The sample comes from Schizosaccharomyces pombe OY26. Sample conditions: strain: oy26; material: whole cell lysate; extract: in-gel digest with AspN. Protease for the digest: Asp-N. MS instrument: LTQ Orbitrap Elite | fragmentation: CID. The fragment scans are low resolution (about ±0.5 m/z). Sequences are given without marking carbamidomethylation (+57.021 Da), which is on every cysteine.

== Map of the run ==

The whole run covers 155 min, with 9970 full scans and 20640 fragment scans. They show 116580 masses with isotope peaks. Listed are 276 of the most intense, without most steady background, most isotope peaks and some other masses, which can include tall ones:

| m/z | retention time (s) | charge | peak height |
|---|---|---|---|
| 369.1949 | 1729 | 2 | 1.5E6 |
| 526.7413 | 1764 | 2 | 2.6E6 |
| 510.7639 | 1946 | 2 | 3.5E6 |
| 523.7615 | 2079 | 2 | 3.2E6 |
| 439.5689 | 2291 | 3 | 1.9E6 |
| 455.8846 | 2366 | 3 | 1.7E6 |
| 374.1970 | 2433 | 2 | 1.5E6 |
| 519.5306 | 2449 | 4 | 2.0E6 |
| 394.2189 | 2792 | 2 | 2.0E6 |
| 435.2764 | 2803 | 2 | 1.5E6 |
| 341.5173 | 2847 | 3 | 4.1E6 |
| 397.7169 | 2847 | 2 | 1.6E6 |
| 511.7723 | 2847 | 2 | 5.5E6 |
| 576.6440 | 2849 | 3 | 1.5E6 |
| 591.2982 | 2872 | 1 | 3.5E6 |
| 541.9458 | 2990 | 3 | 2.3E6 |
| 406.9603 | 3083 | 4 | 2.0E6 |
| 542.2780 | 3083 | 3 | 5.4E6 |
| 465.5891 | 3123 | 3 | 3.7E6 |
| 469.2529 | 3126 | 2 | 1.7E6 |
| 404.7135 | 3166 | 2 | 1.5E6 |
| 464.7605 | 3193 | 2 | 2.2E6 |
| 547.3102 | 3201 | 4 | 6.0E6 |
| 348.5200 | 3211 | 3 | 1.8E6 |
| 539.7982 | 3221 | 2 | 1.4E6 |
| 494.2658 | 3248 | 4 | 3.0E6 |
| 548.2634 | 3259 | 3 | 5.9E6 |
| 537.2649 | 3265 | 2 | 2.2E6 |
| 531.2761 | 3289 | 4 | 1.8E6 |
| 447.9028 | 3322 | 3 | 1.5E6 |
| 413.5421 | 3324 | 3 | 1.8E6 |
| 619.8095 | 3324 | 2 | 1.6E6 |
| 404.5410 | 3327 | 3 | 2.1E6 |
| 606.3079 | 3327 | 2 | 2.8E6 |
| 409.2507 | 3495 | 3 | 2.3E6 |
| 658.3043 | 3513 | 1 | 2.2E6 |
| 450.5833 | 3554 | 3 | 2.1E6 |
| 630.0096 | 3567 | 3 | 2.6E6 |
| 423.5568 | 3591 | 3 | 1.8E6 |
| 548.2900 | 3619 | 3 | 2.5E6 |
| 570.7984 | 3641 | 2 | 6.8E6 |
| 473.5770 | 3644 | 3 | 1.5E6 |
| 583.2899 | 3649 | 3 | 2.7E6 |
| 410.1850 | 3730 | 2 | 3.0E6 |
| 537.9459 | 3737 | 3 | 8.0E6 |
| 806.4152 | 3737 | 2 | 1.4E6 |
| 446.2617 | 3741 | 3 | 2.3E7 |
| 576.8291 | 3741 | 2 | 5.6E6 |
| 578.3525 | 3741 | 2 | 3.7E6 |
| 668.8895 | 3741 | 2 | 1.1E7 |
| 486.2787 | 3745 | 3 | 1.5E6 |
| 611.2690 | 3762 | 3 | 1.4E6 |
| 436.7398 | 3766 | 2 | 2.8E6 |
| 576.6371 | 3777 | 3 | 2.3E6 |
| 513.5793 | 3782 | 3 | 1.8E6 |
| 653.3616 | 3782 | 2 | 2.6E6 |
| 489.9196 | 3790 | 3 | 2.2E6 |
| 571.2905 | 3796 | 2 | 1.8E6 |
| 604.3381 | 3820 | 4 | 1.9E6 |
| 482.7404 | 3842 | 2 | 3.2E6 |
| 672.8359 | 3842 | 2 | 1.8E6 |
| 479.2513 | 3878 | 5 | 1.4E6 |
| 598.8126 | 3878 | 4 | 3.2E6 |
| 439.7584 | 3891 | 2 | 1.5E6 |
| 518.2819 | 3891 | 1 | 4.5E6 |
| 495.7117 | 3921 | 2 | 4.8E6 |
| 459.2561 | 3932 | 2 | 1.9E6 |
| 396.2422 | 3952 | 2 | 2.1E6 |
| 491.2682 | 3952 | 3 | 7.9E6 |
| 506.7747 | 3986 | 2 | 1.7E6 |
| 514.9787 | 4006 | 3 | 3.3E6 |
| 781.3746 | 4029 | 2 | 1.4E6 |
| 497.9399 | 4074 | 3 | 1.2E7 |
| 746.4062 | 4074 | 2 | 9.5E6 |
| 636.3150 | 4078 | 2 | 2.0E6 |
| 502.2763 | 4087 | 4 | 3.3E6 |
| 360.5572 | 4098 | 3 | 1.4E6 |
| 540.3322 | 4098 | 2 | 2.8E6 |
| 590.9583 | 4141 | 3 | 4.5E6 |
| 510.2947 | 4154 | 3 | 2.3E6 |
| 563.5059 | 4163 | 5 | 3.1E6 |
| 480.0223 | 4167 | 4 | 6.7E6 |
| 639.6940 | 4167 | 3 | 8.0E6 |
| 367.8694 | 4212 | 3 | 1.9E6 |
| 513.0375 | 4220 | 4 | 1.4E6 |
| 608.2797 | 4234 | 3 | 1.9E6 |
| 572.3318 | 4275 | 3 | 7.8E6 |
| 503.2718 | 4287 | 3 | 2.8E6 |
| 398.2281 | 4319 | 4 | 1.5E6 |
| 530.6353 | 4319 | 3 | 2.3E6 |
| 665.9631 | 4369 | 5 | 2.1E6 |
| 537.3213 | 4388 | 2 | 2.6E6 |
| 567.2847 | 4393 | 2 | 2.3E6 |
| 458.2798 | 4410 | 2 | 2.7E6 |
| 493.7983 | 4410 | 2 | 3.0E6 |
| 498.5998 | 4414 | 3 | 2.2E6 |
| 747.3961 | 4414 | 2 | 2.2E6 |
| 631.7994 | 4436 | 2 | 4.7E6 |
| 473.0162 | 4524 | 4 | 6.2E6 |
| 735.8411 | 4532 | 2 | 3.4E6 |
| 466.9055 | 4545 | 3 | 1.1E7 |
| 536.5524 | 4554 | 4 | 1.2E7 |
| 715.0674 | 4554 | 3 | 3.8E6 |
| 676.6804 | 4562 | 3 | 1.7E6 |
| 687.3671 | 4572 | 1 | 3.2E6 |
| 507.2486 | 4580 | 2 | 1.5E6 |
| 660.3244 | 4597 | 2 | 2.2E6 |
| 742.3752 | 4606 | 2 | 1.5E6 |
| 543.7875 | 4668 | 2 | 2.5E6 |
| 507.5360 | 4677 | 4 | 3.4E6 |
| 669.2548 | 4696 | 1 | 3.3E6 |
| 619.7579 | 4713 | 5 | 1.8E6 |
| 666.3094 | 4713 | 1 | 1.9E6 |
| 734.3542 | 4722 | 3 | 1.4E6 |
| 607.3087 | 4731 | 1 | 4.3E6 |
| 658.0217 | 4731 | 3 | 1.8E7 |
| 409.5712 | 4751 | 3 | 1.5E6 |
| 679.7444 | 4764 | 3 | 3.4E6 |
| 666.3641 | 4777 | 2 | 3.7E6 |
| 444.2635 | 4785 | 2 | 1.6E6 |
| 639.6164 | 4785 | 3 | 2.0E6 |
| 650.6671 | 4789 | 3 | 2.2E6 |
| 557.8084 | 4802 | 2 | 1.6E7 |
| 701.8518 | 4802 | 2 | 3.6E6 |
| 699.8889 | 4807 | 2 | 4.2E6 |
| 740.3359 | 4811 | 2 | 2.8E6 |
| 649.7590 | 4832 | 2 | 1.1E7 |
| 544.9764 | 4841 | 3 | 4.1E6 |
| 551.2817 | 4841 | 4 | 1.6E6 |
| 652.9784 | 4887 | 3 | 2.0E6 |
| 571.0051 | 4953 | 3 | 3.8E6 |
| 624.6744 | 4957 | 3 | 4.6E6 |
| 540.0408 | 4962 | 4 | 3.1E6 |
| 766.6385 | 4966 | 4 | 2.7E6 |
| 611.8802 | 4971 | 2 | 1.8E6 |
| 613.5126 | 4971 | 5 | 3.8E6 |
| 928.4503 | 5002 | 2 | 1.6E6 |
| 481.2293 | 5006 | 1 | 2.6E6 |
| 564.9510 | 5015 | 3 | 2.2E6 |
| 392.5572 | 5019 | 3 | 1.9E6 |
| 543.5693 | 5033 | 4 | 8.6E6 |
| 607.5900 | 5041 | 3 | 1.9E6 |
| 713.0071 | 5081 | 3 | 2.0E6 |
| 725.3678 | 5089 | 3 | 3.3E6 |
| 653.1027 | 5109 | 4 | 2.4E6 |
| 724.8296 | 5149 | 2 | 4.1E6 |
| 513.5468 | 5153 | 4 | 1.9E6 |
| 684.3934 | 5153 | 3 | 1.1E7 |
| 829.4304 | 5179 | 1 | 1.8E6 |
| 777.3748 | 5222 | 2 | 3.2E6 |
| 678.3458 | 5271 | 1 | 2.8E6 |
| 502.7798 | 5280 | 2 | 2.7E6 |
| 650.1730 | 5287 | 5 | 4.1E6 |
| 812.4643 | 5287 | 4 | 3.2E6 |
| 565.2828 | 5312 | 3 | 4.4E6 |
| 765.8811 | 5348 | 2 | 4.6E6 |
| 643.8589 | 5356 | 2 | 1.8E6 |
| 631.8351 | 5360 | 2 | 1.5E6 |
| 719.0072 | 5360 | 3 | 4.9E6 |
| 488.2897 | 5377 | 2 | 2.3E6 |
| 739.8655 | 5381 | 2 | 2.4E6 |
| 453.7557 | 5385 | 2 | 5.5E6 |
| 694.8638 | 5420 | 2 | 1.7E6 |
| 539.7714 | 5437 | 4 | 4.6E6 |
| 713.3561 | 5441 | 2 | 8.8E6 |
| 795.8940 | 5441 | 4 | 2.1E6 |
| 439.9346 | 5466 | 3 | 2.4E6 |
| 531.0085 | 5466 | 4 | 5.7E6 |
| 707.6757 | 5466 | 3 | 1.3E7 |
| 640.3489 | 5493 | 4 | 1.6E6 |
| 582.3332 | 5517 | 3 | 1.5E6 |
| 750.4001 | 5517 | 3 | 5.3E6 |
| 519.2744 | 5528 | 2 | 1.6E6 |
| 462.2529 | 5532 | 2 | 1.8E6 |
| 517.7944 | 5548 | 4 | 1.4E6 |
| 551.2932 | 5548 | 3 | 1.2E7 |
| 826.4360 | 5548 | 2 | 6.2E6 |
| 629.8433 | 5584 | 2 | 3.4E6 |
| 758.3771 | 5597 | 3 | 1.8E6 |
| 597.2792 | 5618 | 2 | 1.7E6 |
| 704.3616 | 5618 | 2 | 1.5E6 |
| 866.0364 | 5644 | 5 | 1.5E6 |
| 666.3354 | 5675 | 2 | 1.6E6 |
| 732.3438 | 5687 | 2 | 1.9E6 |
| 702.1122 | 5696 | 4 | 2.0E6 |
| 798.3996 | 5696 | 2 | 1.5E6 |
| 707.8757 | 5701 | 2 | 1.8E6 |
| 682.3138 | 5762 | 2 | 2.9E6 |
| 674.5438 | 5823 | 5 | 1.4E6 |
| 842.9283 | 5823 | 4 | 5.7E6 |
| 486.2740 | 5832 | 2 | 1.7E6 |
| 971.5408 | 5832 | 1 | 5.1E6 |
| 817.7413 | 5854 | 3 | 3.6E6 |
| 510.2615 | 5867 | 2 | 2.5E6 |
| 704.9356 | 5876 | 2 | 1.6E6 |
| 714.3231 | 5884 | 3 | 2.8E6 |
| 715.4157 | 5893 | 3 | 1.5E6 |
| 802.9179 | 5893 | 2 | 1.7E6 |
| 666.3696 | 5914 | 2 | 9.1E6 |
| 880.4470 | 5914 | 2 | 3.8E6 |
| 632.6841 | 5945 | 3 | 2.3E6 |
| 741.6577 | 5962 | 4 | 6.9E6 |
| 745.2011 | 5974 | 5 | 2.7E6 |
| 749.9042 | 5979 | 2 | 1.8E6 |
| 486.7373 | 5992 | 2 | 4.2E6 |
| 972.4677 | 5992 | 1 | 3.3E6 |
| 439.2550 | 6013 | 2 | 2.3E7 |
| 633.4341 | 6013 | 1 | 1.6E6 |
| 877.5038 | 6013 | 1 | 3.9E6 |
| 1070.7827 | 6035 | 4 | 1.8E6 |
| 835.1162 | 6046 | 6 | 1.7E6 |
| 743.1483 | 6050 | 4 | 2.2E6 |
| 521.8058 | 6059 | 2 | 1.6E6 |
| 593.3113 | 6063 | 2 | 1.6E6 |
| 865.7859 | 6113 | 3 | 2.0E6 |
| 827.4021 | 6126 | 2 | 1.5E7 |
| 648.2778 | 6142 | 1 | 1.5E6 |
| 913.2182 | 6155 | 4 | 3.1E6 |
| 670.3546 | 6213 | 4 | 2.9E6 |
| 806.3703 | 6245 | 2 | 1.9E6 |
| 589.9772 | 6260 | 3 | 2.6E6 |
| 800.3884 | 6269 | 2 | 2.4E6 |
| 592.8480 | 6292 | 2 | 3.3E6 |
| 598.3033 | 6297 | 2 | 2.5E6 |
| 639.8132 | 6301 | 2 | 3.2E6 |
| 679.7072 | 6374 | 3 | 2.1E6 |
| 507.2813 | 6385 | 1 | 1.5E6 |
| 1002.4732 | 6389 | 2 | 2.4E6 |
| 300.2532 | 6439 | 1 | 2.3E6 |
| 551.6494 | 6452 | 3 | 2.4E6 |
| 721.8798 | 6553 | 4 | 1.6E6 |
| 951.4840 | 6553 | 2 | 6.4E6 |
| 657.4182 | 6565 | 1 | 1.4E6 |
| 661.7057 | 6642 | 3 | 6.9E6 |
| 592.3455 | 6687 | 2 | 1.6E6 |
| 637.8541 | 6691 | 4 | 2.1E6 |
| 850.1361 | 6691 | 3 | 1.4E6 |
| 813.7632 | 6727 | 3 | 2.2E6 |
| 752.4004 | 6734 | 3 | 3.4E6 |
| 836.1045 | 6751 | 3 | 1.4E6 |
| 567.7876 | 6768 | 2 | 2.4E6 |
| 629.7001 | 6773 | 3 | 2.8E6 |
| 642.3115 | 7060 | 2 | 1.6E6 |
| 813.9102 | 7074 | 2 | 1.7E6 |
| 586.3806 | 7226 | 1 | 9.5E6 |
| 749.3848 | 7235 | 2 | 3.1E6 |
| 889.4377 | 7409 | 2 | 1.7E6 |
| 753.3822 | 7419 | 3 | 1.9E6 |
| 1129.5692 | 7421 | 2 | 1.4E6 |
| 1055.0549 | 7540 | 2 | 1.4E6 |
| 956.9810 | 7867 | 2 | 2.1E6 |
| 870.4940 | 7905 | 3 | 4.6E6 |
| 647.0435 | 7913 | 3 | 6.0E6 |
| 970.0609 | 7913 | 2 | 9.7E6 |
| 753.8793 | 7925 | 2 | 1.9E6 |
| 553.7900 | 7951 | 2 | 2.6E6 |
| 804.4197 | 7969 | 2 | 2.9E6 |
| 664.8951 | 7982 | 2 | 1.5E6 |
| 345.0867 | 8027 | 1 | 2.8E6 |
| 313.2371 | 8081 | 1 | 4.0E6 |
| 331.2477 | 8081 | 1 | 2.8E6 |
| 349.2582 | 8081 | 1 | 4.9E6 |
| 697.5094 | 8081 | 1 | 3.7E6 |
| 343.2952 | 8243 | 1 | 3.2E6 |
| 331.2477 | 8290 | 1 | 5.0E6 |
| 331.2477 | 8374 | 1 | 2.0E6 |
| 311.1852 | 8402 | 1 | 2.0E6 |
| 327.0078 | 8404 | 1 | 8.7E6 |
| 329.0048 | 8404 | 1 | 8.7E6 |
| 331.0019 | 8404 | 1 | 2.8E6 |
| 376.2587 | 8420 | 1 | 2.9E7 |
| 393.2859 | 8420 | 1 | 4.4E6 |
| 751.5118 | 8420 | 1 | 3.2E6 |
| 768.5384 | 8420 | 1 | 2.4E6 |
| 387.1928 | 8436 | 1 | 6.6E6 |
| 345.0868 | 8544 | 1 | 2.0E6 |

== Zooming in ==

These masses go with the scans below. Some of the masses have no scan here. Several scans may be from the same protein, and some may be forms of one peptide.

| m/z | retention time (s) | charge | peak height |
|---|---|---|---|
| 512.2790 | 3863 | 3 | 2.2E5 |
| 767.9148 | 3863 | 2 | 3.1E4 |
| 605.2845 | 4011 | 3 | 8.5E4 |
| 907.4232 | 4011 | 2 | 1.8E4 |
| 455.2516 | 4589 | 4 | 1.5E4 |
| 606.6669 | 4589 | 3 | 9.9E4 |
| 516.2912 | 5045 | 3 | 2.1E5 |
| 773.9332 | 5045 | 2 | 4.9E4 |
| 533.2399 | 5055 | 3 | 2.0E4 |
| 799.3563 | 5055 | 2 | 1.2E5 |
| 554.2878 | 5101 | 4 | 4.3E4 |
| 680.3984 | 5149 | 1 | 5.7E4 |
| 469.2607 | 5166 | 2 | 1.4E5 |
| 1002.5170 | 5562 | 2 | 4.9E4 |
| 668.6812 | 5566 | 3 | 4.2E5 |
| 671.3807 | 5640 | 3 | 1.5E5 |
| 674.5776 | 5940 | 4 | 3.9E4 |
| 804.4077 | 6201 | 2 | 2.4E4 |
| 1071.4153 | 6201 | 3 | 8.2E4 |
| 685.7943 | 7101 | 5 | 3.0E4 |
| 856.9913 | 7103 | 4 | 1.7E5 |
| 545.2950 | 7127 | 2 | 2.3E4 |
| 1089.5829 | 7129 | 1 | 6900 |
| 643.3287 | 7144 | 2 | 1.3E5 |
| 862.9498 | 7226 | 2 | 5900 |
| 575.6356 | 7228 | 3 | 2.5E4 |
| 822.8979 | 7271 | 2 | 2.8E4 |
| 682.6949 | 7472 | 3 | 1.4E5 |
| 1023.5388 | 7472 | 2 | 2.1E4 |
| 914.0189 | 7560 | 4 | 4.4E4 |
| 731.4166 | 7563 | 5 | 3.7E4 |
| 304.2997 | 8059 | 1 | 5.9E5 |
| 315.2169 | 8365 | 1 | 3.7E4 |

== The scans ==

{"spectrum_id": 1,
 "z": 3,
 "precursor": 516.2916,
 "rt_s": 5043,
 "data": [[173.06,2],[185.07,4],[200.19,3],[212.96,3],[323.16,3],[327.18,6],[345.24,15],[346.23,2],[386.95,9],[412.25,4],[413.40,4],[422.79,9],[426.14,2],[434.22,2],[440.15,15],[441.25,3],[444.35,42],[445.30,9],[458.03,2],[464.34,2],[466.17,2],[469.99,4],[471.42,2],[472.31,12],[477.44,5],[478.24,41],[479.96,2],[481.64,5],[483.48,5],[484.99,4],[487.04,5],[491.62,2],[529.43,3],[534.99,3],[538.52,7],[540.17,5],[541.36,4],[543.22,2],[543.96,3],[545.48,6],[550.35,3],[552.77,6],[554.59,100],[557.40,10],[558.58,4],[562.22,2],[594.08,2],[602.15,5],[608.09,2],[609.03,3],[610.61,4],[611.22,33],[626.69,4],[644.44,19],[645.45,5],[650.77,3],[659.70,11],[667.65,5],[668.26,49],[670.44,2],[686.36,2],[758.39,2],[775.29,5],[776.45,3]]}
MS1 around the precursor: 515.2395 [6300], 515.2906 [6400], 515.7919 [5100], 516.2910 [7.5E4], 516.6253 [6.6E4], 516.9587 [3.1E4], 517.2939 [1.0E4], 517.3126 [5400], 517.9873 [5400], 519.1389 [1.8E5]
Assignment: DPNLTYAKSLVARV
Conf.: very strong, 99%
Other candidates: nothing close
Protein: Phosphoglucomutase (SPBC32F12.10, O74374)
Fragment annotation: a2 185.07, b3 327.18, y3 345.24, y7++ 386.95, b4 440.15, b4 13C 441.25, y4 444.35, y4 13C 445.30, y13+++ 478.24, y10++ 554.59, y5 557.40, y5 13C 558.58, y11++ 611.22, y6 644.44, y6 13C 645.45, y12++ 668.26, b6-H2O 686.36, b7 775.29, b7 13C 776.45

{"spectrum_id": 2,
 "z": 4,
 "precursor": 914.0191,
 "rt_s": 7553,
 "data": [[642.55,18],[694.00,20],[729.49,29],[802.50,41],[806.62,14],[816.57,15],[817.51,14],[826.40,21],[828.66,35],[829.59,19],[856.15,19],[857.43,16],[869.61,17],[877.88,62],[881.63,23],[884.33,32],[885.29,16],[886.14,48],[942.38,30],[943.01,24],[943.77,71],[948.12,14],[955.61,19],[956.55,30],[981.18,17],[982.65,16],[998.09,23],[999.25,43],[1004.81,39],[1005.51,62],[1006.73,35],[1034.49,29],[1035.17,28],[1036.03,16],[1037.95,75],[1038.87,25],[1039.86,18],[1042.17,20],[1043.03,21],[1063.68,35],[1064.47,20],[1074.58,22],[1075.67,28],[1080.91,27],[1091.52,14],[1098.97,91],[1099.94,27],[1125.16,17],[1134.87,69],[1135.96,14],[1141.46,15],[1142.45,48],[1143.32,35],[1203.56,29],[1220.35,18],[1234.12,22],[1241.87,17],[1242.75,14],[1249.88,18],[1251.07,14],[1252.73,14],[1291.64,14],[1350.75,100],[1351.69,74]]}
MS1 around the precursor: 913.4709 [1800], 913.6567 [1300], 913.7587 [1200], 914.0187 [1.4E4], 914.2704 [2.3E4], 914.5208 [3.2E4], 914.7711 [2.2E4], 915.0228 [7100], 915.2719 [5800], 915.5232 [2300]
Assignment: DLDAQVALKPVVHAALEILALEELTGRKEPTVIT
Conf.: very strong, 99%
Other candidates: nothing close
Protein: Phosphoglucomutase (SPBC32F12.10, O74374)
Fragment annotation: b13++ 694.00, b14++ 729.49, y22+++ 802.50, b8 826.40, b17++ 886.14, y17++ or b18++ 942.38, y8 943.77, b27+++ 956.55, y27+++ 981.18, b19++ or b28+++ 999.25, y28+++ 1004.81, b20++ or b10-NH3 1034.49, y29+++ 1037.95, b21++ 1091.52, y20++ 1098.97, y32+++ 1142.45, b23++ 1220.35, b12 1249.88, b12 13C 1251.07, y25++ 1350.75

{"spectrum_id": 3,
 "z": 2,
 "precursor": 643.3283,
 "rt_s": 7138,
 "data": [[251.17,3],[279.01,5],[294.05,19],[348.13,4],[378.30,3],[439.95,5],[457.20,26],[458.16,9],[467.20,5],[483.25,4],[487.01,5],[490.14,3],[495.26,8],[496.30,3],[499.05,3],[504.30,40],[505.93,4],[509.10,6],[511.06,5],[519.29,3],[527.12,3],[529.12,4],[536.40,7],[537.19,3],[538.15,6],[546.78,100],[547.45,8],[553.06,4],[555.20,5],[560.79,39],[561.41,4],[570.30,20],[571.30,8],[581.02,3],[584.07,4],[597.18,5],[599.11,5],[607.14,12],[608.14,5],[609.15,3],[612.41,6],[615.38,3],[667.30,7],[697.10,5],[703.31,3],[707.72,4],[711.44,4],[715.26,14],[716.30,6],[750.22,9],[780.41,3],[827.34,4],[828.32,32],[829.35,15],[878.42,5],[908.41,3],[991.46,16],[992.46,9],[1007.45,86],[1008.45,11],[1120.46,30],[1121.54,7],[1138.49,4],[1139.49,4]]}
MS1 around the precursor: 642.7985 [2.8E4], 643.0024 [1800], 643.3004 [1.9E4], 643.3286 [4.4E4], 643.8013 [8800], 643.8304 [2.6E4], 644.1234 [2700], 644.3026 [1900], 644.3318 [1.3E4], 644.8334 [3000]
Assignment: DYVQLMKEIF
Conf.: very strong, 99%
Other candidates: nothing close
Protein: Phosphoglucomutase (SPBC32F12.10, O74374)
Fragment annotation: y8++ or b8++ 504.30, y4-NH3 519.29, b9++ 560.79, y5 667.30, b6 750.22, y6 780.41, b7 878.42, y7 908.41, y8 1007.45, y8 13C 1008.45, b9 1120.46, b9 13C 1121.54

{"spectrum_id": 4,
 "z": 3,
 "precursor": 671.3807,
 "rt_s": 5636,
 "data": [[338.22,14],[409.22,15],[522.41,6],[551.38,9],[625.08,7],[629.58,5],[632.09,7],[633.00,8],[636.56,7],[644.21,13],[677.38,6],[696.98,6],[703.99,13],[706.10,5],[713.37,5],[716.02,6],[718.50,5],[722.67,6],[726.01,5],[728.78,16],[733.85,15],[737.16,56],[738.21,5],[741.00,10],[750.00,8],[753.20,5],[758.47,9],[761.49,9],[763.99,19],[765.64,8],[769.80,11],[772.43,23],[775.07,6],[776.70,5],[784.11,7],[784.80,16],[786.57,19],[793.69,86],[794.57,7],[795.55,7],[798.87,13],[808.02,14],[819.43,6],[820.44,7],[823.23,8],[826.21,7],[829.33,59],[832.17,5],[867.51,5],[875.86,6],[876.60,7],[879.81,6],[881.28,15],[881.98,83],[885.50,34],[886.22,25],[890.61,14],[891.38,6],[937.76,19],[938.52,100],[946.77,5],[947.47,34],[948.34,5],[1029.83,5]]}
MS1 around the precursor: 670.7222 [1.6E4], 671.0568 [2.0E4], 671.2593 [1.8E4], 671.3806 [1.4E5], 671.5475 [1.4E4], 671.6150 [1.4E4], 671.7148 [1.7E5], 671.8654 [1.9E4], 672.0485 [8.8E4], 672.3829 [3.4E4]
Assignment: EILALEELTGRKEPTVIT
Conf.: very strong, 99%
Other candidates: nothing close
Protein: Phosphoglucomutase (SPBC32F12.10, O74374)
Fragment annotation: b3-H2O 338.22, b4-H2O 409.22, b5-H2O 522.41, y10++ 551.38, b12++ 677.38, y13++ 737.16, y14++ 793.69, y15++ 829.33, b16-H2O++ or b16-NH3++ 881.98, y16++ 885.50, b16++ 890.61, b17-H2O++ or b17-NH3++ 938.52, b17++ 947.47

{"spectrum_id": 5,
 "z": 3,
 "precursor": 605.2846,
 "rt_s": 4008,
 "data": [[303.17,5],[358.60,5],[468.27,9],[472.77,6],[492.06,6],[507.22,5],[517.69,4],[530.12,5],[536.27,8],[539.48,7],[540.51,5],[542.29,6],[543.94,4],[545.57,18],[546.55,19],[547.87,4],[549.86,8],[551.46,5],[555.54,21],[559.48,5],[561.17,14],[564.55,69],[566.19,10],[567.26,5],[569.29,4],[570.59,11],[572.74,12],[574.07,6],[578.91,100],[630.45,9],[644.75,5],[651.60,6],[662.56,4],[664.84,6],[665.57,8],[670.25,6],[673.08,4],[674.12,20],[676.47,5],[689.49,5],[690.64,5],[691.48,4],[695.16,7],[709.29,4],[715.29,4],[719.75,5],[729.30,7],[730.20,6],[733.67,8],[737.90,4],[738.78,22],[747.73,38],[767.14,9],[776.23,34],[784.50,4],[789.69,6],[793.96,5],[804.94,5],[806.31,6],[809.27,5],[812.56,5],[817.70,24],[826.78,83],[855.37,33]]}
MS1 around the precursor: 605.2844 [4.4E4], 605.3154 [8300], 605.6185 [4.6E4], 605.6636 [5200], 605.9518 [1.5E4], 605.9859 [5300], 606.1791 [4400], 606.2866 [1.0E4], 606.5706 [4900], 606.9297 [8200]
Assignment: DAKRLSICGEESFGTGS
Conf.: very strong, 99%
Other candidates: nothing close
Protein: Phosphoglucomutase (SPBC32F12.10, O74374)
Fragment annotation: y5 468.27, b10++ or b5-H2O 566.19, b16+++ 570.59, b11++ 630.45, b12++ 674.12, b13++ 747.73, b14++ 776.23, b7 784.50, b15++ 826.78, b16++ 855.37

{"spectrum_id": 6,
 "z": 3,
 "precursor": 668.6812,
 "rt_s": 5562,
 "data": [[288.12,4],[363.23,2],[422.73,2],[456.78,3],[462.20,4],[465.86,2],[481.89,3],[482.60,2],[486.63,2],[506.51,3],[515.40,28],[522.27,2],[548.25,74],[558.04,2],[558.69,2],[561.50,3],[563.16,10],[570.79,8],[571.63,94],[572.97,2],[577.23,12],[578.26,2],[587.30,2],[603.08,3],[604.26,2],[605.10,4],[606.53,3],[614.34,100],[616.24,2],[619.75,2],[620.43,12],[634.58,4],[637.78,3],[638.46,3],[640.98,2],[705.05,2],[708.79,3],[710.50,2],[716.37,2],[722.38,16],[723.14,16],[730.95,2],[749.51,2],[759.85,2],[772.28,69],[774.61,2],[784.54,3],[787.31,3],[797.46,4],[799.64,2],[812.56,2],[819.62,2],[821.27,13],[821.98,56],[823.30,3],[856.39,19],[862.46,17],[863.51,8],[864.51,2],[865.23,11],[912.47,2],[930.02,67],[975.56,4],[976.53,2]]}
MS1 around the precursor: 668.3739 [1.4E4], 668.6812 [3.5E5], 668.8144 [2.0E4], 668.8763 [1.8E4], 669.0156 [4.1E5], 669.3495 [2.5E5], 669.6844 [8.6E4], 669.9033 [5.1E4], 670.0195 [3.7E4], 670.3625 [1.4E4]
Assignment: DDKSKVGEAVLPGFVVSEAG
Conf.: very strong, 99%
Other candidates: nothing close
Protein: Phosphoglucomutase (SPBC32F12.10, O74374)
Fragment annotation: y4 363.23, y5 462.20, b10++ 515.40, b16+++ 548.25, b11-H2O++ or b11-NH3++ 563.16, b11++ 571.63, b17+++ 577.23, b12++ 620.43, b14++ 722.38, b15++ 772.28, b16++ 821.27, b17-H2O++ or b17-NH3++ 856.39, y9 862.46, y9 13C 863.51, b17++ 865.23, b9-H2O 912.47, y10 975.56, y10 13C 976.53

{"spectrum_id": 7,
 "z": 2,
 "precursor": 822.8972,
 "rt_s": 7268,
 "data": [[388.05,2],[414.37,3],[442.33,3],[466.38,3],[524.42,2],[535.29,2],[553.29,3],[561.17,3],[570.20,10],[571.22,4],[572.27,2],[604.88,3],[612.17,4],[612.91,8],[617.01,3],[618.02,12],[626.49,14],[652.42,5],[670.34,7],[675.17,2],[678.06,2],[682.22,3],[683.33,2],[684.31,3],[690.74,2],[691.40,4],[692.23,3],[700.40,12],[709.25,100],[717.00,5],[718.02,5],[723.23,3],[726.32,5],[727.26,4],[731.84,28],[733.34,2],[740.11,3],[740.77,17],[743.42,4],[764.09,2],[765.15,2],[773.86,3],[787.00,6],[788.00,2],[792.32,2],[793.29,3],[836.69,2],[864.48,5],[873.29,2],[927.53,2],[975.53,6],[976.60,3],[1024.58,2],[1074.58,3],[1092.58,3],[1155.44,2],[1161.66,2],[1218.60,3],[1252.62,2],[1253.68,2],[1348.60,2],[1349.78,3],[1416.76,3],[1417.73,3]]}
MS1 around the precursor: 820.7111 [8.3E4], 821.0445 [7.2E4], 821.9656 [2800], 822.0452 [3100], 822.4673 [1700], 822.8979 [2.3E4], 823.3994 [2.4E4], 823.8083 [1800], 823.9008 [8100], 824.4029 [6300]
Assignment: EVPTGWKFFCNLF
Conf.: very strong, 99%
Other candidates: nothing close
Protein: Phosphoglucomutase (SPBC32F12.10, O74374)
Fragment annotation: b5-H2O 466.38, y4-H2O 535.29, y4 553.29, b10-H2O++ 618.02, b6-H2O 652.42, b6 670.34, y5 700.40, y11++ 709.25, b12-NH3++ or b12-H2O++ 731.84, b12++ 740.77, b8-H2O 927.53, y7 975.53, y7 13C 976.60, b9-H2O 1074.58, b9 1092.58, y8 1161.66, y9 1218.60, b10 1252.62, b10 13C 1253.68, b11-H2O 1348.60, y11 1416.76, y11 13C 1417.73

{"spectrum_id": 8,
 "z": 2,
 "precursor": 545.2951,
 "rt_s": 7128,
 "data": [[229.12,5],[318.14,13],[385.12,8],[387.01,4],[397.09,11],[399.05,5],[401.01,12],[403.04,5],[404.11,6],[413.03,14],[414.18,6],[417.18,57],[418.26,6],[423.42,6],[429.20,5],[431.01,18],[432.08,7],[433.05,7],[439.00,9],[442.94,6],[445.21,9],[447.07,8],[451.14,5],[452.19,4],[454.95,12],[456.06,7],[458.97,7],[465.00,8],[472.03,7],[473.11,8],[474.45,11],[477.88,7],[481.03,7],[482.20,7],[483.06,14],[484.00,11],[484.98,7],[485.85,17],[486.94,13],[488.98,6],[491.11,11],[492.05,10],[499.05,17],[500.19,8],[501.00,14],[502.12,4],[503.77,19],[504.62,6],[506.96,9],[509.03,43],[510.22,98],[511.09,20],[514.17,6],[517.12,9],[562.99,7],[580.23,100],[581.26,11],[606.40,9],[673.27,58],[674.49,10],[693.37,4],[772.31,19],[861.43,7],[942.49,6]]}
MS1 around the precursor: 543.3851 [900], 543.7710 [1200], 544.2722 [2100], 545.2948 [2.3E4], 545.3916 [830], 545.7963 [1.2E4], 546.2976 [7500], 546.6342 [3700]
Assignment: DIPALYVGLE
Conf.: very strong, 99%
Other candidates: nothing close
Protein: Queuine tRNA-ribosyltransferase accessory subunit 2 (qtr2, O14096)
Fragment annotation: b2 229.12, y3 318.14, b4 397.09, y4 417.18, y4 13C 418.26, a5 482.20, b5 510.22, b5 13C 511.09, y5 580.23, y5 13C 581.26, b6 673.27, y6 693.37, b7 772.31, y8 861.43, b9 942.49

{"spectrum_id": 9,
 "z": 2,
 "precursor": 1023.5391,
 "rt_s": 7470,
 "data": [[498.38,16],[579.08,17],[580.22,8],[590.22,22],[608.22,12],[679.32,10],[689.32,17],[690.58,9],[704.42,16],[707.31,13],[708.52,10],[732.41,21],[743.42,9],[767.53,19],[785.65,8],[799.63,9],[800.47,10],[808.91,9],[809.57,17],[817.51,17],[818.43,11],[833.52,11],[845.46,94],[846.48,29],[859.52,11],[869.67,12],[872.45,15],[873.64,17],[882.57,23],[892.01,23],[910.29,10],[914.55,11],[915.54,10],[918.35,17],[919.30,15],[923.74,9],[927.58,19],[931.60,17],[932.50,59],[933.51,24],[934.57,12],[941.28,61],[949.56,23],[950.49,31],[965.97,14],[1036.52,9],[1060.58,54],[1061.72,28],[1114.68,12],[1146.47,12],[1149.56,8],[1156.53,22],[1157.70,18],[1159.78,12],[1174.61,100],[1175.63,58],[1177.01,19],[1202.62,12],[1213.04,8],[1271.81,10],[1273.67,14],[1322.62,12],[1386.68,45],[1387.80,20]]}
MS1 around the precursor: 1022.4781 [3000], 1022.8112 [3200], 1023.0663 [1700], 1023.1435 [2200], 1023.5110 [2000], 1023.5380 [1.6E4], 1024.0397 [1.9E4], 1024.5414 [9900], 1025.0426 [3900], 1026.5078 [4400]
Assignment: DLIRSFLSKNPDFTFVF
Conf.: very strong, 99%
Other candidates: nothing close
Protein: Phosphoglucomutase (SPBC32F12.10, O74374)
Fragment annotation: b4 498.38, a6 704.42, b6 732.41, a7 817.51, b7 845.46, b7 13C 846.48, y7 872.45, b8-H2O 914.55, b8 932.50, b8 13C 933.51, b16++ 941.28, y16++ 965.97, b9 1060.58, b9 13C 1061.72, b10-H2O 1156.53, b10-H2O 13C 1157.70, b10 1174.61, b10 13C 1175.63, b11 1271.81, b12 1386.68, b12 13C 1387.80

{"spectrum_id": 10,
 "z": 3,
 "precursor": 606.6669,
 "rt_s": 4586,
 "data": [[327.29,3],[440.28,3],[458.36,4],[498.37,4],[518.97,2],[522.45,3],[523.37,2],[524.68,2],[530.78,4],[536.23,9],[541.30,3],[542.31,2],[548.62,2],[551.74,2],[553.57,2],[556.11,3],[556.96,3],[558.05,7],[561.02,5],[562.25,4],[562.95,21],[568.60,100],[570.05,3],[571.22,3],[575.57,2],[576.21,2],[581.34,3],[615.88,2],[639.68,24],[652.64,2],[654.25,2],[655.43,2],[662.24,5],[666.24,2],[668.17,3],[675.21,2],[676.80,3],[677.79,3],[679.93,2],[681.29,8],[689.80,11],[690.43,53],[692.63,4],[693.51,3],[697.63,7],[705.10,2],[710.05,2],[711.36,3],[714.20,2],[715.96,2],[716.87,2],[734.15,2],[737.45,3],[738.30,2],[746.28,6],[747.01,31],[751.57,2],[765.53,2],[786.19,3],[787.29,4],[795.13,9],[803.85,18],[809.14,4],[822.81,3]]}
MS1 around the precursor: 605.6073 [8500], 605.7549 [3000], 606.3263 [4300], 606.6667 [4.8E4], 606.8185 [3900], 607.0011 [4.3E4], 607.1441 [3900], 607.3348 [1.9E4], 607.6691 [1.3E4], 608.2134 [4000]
Against scan 1, this peptide measures about 271.13 Da heavier. Recurring here: scan 1's b4. Shifted by that mass, divided by the ion's charge: scan 1's y10++ to 689.80 (y12++ here), y12++ to 803.85 (y14++ here), y13+++ to 568.60 (y15+++ here).
Assignment: DPNLTYAKSLVARVDR
Conf.: very strong, 99%
Other candidates: nothing close
Protein: Phosphoglucomutase (SPBC32F12.10, O74374)
Fragment annotation: b4 440.28, y14+++ 536.23, b5 541.30, y15+++ 568.60, y11++ 639.68, y12++ 689.80, y14++ 803.85

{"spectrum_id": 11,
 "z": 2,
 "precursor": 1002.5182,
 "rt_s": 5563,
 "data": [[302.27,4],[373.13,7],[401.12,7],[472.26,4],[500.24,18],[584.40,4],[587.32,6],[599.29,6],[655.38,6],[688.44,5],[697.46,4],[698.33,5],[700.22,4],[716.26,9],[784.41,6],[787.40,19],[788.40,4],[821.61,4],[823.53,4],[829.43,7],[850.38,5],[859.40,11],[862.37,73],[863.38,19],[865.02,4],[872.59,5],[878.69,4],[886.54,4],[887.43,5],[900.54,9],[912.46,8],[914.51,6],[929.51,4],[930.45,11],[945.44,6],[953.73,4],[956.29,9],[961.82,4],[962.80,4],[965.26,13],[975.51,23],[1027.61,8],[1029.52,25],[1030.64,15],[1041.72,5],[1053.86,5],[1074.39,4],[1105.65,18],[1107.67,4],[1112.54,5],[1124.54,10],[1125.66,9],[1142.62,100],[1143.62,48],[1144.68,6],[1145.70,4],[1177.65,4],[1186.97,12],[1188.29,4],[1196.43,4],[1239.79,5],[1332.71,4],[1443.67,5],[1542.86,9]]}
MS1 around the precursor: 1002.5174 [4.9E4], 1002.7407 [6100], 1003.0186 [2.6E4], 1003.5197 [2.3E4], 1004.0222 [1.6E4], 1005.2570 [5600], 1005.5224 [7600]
Assignment: DDKSKVGEAVLPGFVVSEAG
Conf.: very strong, 99%
Other candidates: nothing close
Protein: Phosphoglucomutase (SPBC32F12.10, O74374)
Fragment annotation: b6-H2O 655.38, y17++ 823.53, b8 859.40, y9 862.37, y9 13C 863.38, y18++ 887.43, b9-H2O 912.46, b9 930.45, b19++ 965.26, y10 975.51, b10 1029.52, b10 13C 1030.64, b11-H2O 1124.54, b11-H2O 13C 1125.66, b11 1142.62, b11 13C 1143.62, b12 1239.79, b14 1443.67, b15 1542.86

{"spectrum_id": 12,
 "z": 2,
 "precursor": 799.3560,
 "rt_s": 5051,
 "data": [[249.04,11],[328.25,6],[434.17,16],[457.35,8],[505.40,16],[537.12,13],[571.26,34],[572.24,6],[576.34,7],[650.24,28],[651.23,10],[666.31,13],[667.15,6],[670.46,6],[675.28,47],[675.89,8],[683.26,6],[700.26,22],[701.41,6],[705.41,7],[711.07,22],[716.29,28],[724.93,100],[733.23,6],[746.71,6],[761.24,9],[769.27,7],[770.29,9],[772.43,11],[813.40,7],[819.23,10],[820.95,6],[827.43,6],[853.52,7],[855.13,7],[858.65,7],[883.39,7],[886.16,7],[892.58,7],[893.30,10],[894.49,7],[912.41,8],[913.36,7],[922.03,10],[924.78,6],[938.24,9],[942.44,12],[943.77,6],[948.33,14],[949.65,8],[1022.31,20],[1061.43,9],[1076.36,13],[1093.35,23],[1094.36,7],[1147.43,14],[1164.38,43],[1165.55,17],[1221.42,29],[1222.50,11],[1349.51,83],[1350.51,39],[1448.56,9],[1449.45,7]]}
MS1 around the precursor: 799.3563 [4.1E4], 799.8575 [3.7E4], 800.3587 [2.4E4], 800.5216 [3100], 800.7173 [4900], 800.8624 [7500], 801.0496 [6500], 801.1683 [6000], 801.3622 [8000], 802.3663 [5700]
Assignment: DYEELENEAAGKVM
Conf.: very strong, 99%
Other candidates: nothing close
Protein: Phosphoglucomutase (SPBC32F12.10, O74374)
Fragment annotation: y2 249.04, y4 434.17, y5 505.40, b4 537.12, y6 576.34, b5 650.24, b5 13C 651.23, b12++ 675.28, y7 705.41, b13++ 724.93, b6-H2O 761.24, y8 819.23, b7 893.30, b7 13C 894.49, y9 948.33, b8 1022.31, y10 1061.43, b9-NH3 1076.36, b9 1093.35, b9 13C 1094.36, b10-NH3 1147.43, b10 1164.38, b10 13C 1165.55, b11 1221.42, b11 13C 1222.50, b12 1349.51, b12 13C 1350.51, b13 1448.56, b13 13C 1449.45

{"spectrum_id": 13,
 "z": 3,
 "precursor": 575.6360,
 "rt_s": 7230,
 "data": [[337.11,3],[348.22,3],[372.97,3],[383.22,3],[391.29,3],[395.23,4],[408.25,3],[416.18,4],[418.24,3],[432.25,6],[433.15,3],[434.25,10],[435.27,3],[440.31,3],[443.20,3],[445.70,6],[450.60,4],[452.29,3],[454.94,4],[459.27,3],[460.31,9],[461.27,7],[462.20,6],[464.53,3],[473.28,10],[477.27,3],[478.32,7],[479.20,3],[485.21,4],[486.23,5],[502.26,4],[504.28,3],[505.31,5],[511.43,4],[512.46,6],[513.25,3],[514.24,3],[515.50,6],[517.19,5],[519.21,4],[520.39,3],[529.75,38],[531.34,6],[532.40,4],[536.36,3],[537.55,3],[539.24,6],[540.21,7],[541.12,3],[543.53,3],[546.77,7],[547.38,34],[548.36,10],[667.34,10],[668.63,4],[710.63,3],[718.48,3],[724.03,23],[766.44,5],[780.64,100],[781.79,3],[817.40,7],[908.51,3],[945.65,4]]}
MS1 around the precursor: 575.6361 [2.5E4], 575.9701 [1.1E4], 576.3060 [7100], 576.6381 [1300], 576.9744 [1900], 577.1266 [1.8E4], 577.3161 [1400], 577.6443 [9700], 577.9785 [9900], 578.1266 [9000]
Assignment: DPVKDYVQLMKEIF
Conf.: very strong, 99%
Other candidates: nothing close
Protein: Phosphoglucomutase (SPBC32F12.10, O74374)
Fragment annotation: y3 408.25, b11-H2O+++ or b11-NH3+++ 434.25, b4 440.31, b8++ 473.28, b9++ 529.75, y4 536.36, y5 667.34, b6 718.48, b12++ 724.03, b13++ or y6 780.64, b7 817.40, y7 908.51

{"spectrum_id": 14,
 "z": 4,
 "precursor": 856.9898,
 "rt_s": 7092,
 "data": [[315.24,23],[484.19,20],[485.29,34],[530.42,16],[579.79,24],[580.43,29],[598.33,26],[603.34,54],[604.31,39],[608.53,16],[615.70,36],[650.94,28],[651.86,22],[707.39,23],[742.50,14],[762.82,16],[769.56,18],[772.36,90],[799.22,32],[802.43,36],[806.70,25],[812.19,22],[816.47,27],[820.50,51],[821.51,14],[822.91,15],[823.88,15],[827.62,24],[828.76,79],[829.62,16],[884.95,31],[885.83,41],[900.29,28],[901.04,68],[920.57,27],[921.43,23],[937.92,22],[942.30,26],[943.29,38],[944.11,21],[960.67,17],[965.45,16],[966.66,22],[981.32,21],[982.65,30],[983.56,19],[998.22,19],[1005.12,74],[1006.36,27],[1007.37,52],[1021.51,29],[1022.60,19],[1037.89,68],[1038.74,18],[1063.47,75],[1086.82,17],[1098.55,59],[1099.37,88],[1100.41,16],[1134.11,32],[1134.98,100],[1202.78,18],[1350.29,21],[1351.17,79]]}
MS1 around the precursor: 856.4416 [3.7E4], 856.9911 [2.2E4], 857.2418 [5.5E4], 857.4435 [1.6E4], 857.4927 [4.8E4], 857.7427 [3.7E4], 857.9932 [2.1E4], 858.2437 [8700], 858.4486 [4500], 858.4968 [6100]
Relative to scan 2, this peptide measures about 228.12 Da lighter. Shared peaks include scan 2's y20++, y22+++, y25++ and y29+++. Moved by the same mass, divided by the ion's charge: that scan's b8 to 598.33 (b6 here), b12 to 1021.51 (b10 here), b13++ to 579.79 (b11++ here), b14++ to 615.70 (b12++ here), b17++ to 772.36 (b15++ here).
Assignment: DAQVALKPVVHAALEILALEELTGRKEPTVIT
Conf.: very strong, 99%
Other candidates: nothing close
Protein: Phosphoglucomutase (SPBC32F12.10, O74374)
Fragment annotation: b5 485.29, y5 530.42, b11++ 579.79, b6 598.33, b12++ 615.70, b13++ 650.94, b14++ 707.39, b15++ 772.36, y22+++ 802.43, b17++ 884.95, y16++ 885.83, b18++ 920.57, y17++ 942.30, y8 or y26+++ 943.29, b10 1021.51, b10 13C 1022.60, y29+++ 1037.89, y19++ 1063.47, y20++ 1098.55, y21++ 1134.11, y22++ 1202.78, y25++ 1350.29

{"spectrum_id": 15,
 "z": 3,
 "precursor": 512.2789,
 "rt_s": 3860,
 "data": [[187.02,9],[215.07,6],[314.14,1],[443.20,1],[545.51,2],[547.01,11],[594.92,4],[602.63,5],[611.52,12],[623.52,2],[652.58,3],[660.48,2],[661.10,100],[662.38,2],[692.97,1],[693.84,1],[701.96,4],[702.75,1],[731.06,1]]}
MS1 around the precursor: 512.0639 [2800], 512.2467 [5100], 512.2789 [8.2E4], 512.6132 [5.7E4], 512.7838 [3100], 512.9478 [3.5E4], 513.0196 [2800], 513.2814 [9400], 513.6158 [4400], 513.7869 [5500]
Assignment: DVVEPSAKGAHLVVGG
Conf.: strong, 90%
Other candidates: nothing close
Protein: Phosphoglucomutase (SPBC32F12.10, O74374)
Fragment annotation: a2 187.02, b2 215.07, b3 314.14, b4 443.20, y12++ 547.01, y13++ 611.52, y14++ 661.10

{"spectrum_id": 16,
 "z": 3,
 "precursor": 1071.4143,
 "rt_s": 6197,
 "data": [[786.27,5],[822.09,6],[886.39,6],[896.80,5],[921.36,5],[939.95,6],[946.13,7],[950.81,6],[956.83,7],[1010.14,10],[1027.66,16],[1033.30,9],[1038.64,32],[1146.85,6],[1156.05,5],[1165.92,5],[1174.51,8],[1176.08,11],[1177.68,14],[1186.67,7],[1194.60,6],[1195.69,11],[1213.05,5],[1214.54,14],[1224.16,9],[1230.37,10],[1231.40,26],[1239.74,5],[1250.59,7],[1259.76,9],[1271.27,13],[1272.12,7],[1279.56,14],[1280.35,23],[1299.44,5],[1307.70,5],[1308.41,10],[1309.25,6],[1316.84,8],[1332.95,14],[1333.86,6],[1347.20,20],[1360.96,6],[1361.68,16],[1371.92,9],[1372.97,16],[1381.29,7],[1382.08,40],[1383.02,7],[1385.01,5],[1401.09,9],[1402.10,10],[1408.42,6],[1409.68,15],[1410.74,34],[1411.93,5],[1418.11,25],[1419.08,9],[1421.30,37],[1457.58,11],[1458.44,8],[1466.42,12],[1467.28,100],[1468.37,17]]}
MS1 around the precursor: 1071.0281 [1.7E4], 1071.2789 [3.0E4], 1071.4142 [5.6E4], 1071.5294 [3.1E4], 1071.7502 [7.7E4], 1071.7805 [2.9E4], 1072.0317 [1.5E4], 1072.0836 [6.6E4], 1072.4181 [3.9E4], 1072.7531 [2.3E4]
Assignment: unidentified

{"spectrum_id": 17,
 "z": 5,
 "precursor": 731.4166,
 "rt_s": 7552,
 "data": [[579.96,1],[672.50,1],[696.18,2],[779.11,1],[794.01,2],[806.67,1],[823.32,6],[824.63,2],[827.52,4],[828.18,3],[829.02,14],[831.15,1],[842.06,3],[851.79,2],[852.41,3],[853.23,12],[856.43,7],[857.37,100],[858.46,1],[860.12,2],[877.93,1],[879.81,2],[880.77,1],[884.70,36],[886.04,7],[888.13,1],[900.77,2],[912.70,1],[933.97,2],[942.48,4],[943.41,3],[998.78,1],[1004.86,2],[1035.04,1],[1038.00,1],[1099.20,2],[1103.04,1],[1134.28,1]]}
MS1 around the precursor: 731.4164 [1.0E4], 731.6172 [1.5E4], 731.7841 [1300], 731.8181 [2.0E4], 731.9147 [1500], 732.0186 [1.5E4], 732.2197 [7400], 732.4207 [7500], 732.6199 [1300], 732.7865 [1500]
Assignment: DLDAQVALKPVVHAALEILALEELTGRKEPTVIT
Conf.: strong, 90%
Other candidates: nothing close
Protein: Phosphoglucomutase (SPBC32F12.10, O74374)
Fragment annotation: y15++ 829.02, y25+++ 900.77

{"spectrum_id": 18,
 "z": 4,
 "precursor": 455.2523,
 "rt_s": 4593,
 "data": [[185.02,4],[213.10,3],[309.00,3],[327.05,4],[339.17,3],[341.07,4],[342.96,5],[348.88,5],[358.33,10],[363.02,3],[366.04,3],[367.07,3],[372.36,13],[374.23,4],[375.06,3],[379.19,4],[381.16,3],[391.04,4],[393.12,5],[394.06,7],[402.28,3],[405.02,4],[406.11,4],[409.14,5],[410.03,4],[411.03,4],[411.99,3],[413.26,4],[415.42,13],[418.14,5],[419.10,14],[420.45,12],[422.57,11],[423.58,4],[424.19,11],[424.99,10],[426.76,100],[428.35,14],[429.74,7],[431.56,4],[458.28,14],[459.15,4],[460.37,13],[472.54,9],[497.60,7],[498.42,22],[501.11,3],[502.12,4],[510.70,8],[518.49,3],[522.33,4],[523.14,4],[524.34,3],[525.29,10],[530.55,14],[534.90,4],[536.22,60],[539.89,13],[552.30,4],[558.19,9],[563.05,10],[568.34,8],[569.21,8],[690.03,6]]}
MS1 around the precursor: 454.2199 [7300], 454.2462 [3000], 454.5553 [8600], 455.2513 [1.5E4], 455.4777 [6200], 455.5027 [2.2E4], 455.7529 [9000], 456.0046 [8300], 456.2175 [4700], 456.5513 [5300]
Assignment: DPNLTYAKSLVARVDR
Conf.: very strong, 99%
Other candidates: nothing close
Protein: Phosphoglucomutase (SPBC32F12.10, O74374)
Fragment annotation: b2 213.10, b3 327.05, y6++ 358.33, y10+++ or y3-NH3 372.36, y11+++ 426.76, y8++ 458.28, y12+++ 460.37, y14+++ 536.22, y10++ 558.19

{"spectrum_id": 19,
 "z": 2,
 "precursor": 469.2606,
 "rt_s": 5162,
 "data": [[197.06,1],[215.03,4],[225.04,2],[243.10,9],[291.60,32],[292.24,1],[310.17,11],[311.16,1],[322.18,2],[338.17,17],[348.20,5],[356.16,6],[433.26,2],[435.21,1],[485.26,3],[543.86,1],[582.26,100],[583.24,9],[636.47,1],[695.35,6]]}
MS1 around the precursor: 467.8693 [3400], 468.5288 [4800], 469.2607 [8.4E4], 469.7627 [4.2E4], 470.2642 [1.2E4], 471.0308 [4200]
Assignment: ELIPYFR
Conf.: very strong, 99%
Other candidates: nothing close
Protein: Phosphoglucomutase (SPBC32F12.10, O74374)
Fragment annotation: a2 215.03, b2-H2O 225.04, b2 243.10, y4++ 291.60, y2 322.18, b3-H2O 338.17, y5++ 348.20, b3 356.16, b4-H2O 435.21, y3 485.26, y4 582.26, y4 13C 583.24, y5 695.35

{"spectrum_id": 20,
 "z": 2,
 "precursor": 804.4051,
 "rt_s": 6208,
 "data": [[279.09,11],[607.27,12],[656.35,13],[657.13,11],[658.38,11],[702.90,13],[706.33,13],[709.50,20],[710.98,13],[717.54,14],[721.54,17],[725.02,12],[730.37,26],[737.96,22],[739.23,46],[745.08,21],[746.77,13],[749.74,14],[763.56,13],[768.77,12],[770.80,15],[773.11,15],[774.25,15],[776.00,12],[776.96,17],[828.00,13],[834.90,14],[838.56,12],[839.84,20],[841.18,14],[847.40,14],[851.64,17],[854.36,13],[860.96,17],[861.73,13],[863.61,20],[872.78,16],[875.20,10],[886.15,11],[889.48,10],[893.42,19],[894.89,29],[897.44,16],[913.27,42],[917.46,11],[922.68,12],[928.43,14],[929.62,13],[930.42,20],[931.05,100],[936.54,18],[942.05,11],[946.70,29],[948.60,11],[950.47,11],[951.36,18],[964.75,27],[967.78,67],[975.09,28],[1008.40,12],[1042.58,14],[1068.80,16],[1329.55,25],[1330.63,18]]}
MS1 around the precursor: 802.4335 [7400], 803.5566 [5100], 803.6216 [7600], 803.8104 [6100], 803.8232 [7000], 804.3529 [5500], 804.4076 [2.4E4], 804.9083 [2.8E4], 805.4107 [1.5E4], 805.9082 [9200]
Assignment: DIENWSAGQKSLFL
Conf.: weak, 40%
Other candidates: nothing close
Protein: Leucine aminopeptidase 2 (lap2, O94544), if the peptide is right
Fragment annotation: y2 279.09, y5 607.27, b13++ 739.23, b6 745.08, y8 863.61, y9 950.47, b12 1329.55, b12 13C 1330.63

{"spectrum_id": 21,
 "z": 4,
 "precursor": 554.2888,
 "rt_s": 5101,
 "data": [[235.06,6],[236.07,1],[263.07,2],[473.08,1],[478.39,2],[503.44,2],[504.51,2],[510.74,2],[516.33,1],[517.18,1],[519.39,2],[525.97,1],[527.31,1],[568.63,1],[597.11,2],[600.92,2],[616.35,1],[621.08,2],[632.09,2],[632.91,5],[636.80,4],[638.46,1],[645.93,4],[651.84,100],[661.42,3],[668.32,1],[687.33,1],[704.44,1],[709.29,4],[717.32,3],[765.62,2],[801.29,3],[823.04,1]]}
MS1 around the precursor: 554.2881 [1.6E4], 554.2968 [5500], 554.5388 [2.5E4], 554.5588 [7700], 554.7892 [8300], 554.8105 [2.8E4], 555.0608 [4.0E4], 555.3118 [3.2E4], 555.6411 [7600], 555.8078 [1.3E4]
Assignment: DFGGGHPDPNLTYAKSLVARV
Conf.: moderate, 80%
Other candidates: QNGEPALKSEIVM(ox)PVLLDSTG, very weak, 5%
Protein: Phosphoglucomutase (SPBC32F12.10, O74374), if the peptide is right
Fragment annotation, assuming the first: a2 235.06, b2 263.07, y19+++ 651.84

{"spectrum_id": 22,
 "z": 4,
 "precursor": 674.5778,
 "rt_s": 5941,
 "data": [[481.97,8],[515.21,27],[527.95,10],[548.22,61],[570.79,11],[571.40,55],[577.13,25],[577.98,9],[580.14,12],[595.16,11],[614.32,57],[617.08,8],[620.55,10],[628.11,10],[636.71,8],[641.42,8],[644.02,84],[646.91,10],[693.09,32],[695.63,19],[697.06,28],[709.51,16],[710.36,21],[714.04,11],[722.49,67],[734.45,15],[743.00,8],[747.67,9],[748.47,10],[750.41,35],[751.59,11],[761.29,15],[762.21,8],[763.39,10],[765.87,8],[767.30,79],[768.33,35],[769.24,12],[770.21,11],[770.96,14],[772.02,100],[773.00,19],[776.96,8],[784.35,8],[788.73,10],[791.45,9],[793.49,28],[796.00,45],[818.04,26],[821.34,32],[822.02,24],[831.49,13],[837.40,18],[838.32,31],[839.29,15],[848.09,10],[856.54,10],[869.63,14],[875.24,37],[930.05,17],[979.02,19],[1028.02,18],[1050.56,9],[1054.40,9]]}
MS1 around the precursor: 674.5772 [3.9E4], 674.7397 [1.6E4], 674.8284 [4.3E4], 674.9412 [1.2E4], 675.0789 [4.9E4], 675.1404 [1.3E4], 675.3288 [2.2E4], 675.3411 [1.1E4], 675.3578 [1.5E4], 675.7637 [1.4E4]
Relative to scan 6, the neutral mass is about 691.26 Da heavier. Recurring here: scan 6's b12++, b14++, b15++, b16++ and b16+++. Shifted by that mass: scan 6's y4 to 1054.40 (y9 here).
Assignment: DDKSKVGEAVLPGFVVSEAGDFEYH
Conf.: very strong, 99%
Other candidates: nothing close
Protein: Phosphoglucomutase (SPBC32F12.10, O74374)
Fragment annotation: b14+++ 481.97, b16+++ 548.22, y4 595.16, b12++ 620.55, b19+++ 644.02, y5 710.36, b14++ 722.49, y6 767.30, y6 13C 768.33, b15++ 772.02, b16++ 821.34, y7 838.32, y7 13C 839.29, y9 1054.40

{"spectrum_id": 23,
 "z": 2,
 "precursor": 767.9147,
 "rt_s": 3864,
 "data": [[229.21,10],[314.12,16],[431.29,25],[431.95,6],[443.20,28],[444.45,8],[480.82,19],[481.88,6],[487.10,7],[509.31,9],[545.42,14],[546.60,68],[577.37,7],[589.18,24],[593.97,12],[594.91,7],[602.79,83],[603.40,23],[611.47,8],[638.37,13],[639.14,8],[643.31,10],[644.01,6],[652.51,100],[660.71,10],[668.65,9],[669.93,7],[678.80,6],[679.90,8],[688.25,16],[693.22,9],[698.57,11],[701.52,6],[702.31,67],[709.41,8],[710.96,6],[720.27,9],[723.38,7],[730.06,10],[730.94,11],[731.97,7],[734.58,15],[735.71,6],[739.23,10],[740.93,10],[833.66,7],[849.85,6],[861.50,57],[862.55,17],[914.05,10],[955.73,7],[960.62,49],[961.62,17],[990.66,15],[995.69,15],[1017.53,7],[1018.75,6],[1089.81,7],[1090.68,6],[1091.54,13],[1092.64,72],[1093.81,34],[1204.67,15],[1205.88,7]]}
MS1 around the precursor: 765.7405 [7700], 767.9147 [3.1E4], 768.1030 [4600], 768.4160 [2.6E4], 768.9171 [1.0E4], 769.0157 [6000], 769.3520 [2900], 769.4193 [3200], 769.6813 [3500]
The same neutral mass as scan 15, at another charge and at about the same time. Shared peaks include that scan's b3, b4 and y13++.
Assignment: DVVEPSAKGAHLVVGG
Conf.: very strong, 99%
Other candidates: nothing close
Protein: Phosphoglucomutase (SPBC32F12.10, O74374)
Fragment annotation: b3 314.12, b4 443.20, y5 444.45, b11++ or y12++ 546.60, y13++ 611.47, y7 or b13++ 652.51, y15-H2O++ 701.52, y8 709.41, y11 995.69, b11 1091.54, y12 1092.64, y12 13C 1093.81, b12 1204.67

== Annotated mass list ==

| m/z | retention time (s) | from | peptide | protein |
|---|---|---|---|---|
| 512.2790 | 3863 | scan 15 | DVVEPSAKGAHLVVGG | SPBC32F12.10 |
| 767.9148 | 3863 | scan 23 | DVVEPSAKGAHLVVGG | SPBC32F12.10 |
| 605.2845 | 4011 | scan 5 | DAKRLSICGEESFGTGS | SPBC32F12.10 |
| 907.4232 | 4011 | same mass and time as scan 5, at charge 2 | DAKRLSICGEESFGTGS | SPBC32F12.10 |
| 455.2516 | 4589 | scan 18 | DPNLTYAKSLVARVDR | SPBC32F12.10 |
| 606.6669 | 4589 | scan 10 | DPNLTYAKSLVARVDR | SPBC32F12.10 |
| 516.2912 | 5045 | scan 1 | DPNLTYAKSLVARV | SPBC32F12.10 |
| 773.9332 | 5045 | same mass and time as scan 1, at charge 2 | DPNLTYAKSLVARV | SPBC32F12.10 |
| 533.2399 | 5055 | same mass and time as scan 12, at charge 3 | DYEELENEAAGKVM | SPBC32F12.10 |
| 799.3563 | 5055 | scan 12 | DYEELENEAAGKVM | SPBC32F12.10 |
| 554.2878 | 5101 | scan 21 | DFGGGHPDPNLTYAKSLVARV (uncertain) | SPBC32F12.10, if the peptide is right |
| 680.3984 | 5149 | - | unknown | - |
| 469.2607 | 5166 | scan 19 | ELIPYFR | SPBC32F12.10 |
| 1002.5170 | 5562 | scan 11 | DDKSKVGEAVLPGFVVSEAG | SPBC32F12.10 |
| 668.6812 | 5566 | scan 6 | DDKSKVGEAVLPGFVVSEAG | SPBC32F12.10 |
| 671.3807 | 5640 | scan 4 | EILALEELTGRKEPTVIT | SPBC32F12.10 |
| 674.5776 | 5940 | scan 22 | DDKSKVGEAVLPGFVVSEAGDFEYH | SPBC32F12.10 |
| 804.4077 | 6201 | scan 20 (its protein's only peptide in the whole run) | DIENWSAGQKSLFL (only a guess) | lap2, if the peptide is right (rests on one peptide) |
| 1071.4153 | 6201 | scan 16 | unknown | - |
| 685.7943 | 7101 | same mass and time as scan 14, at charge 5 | DAQVALKPVVHAALEILALEELTGRKEPTVIT | SPBC32F12.10 |
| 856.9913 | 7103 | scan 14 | DAQVALKPVVHAALEILALEELTGRKEPTVIT | SPBC32F12.10 |
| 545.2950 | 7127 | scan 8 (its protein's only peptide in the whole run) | DIPALYVGLE | qtr2 (rests on one peptide) |
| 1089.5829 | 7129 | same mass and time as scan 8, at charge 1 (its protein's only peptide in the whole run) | DIPALYVGLE | qtr2 (rests on one peptide) |
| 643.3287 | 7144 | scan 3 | DYVQLMKEIF | SPBC32F12.10 |
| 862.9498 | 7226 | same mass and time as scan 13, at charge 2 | DPVKDYVQLMKEIF | SPBC32F12.10 |
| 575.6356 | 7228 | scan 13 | DPVKDYVQLMKEIF | SPBC32F12.10 |
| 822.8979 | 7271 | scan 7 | EVPTGWKFFCNLF | SPBC32F12.10 |
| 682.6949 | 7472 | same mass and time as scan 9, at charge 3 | DLIRSFLSKNPDFTFVF | SPBC32F12.10 |
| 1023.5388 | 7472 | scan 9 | DLIRSFLSKNPDFTFVF | SPBC32F12.10 |
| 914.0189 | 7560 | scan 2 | DLDAQVALKPVVHAALEILALEELTGRKEPTVIT | SPBC32F12.10 |
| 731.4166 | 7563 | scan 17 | DLDAQVALKPVVHAALEILALEELTGRKEPTVIT | SPBC32F12.10 |
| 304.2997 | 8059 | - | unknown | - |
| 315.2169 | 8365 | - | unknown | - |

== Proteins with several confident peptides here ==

- Scans 1, 2, 3, 4, 5, 6, 7, 9, 10, 11, 12, 13, 14, 15, 17, 18, 19, 22 and 23: 15 peptides of Phosphoglucomutase (SPBC32F12.10, O74374). These scans cover residues 42-57, 180-193, 196-212, 253-268, 307-313, 343-372, 424-437, 445-469 and 521-554 of its 554 residues. Scan 21 may belong here too.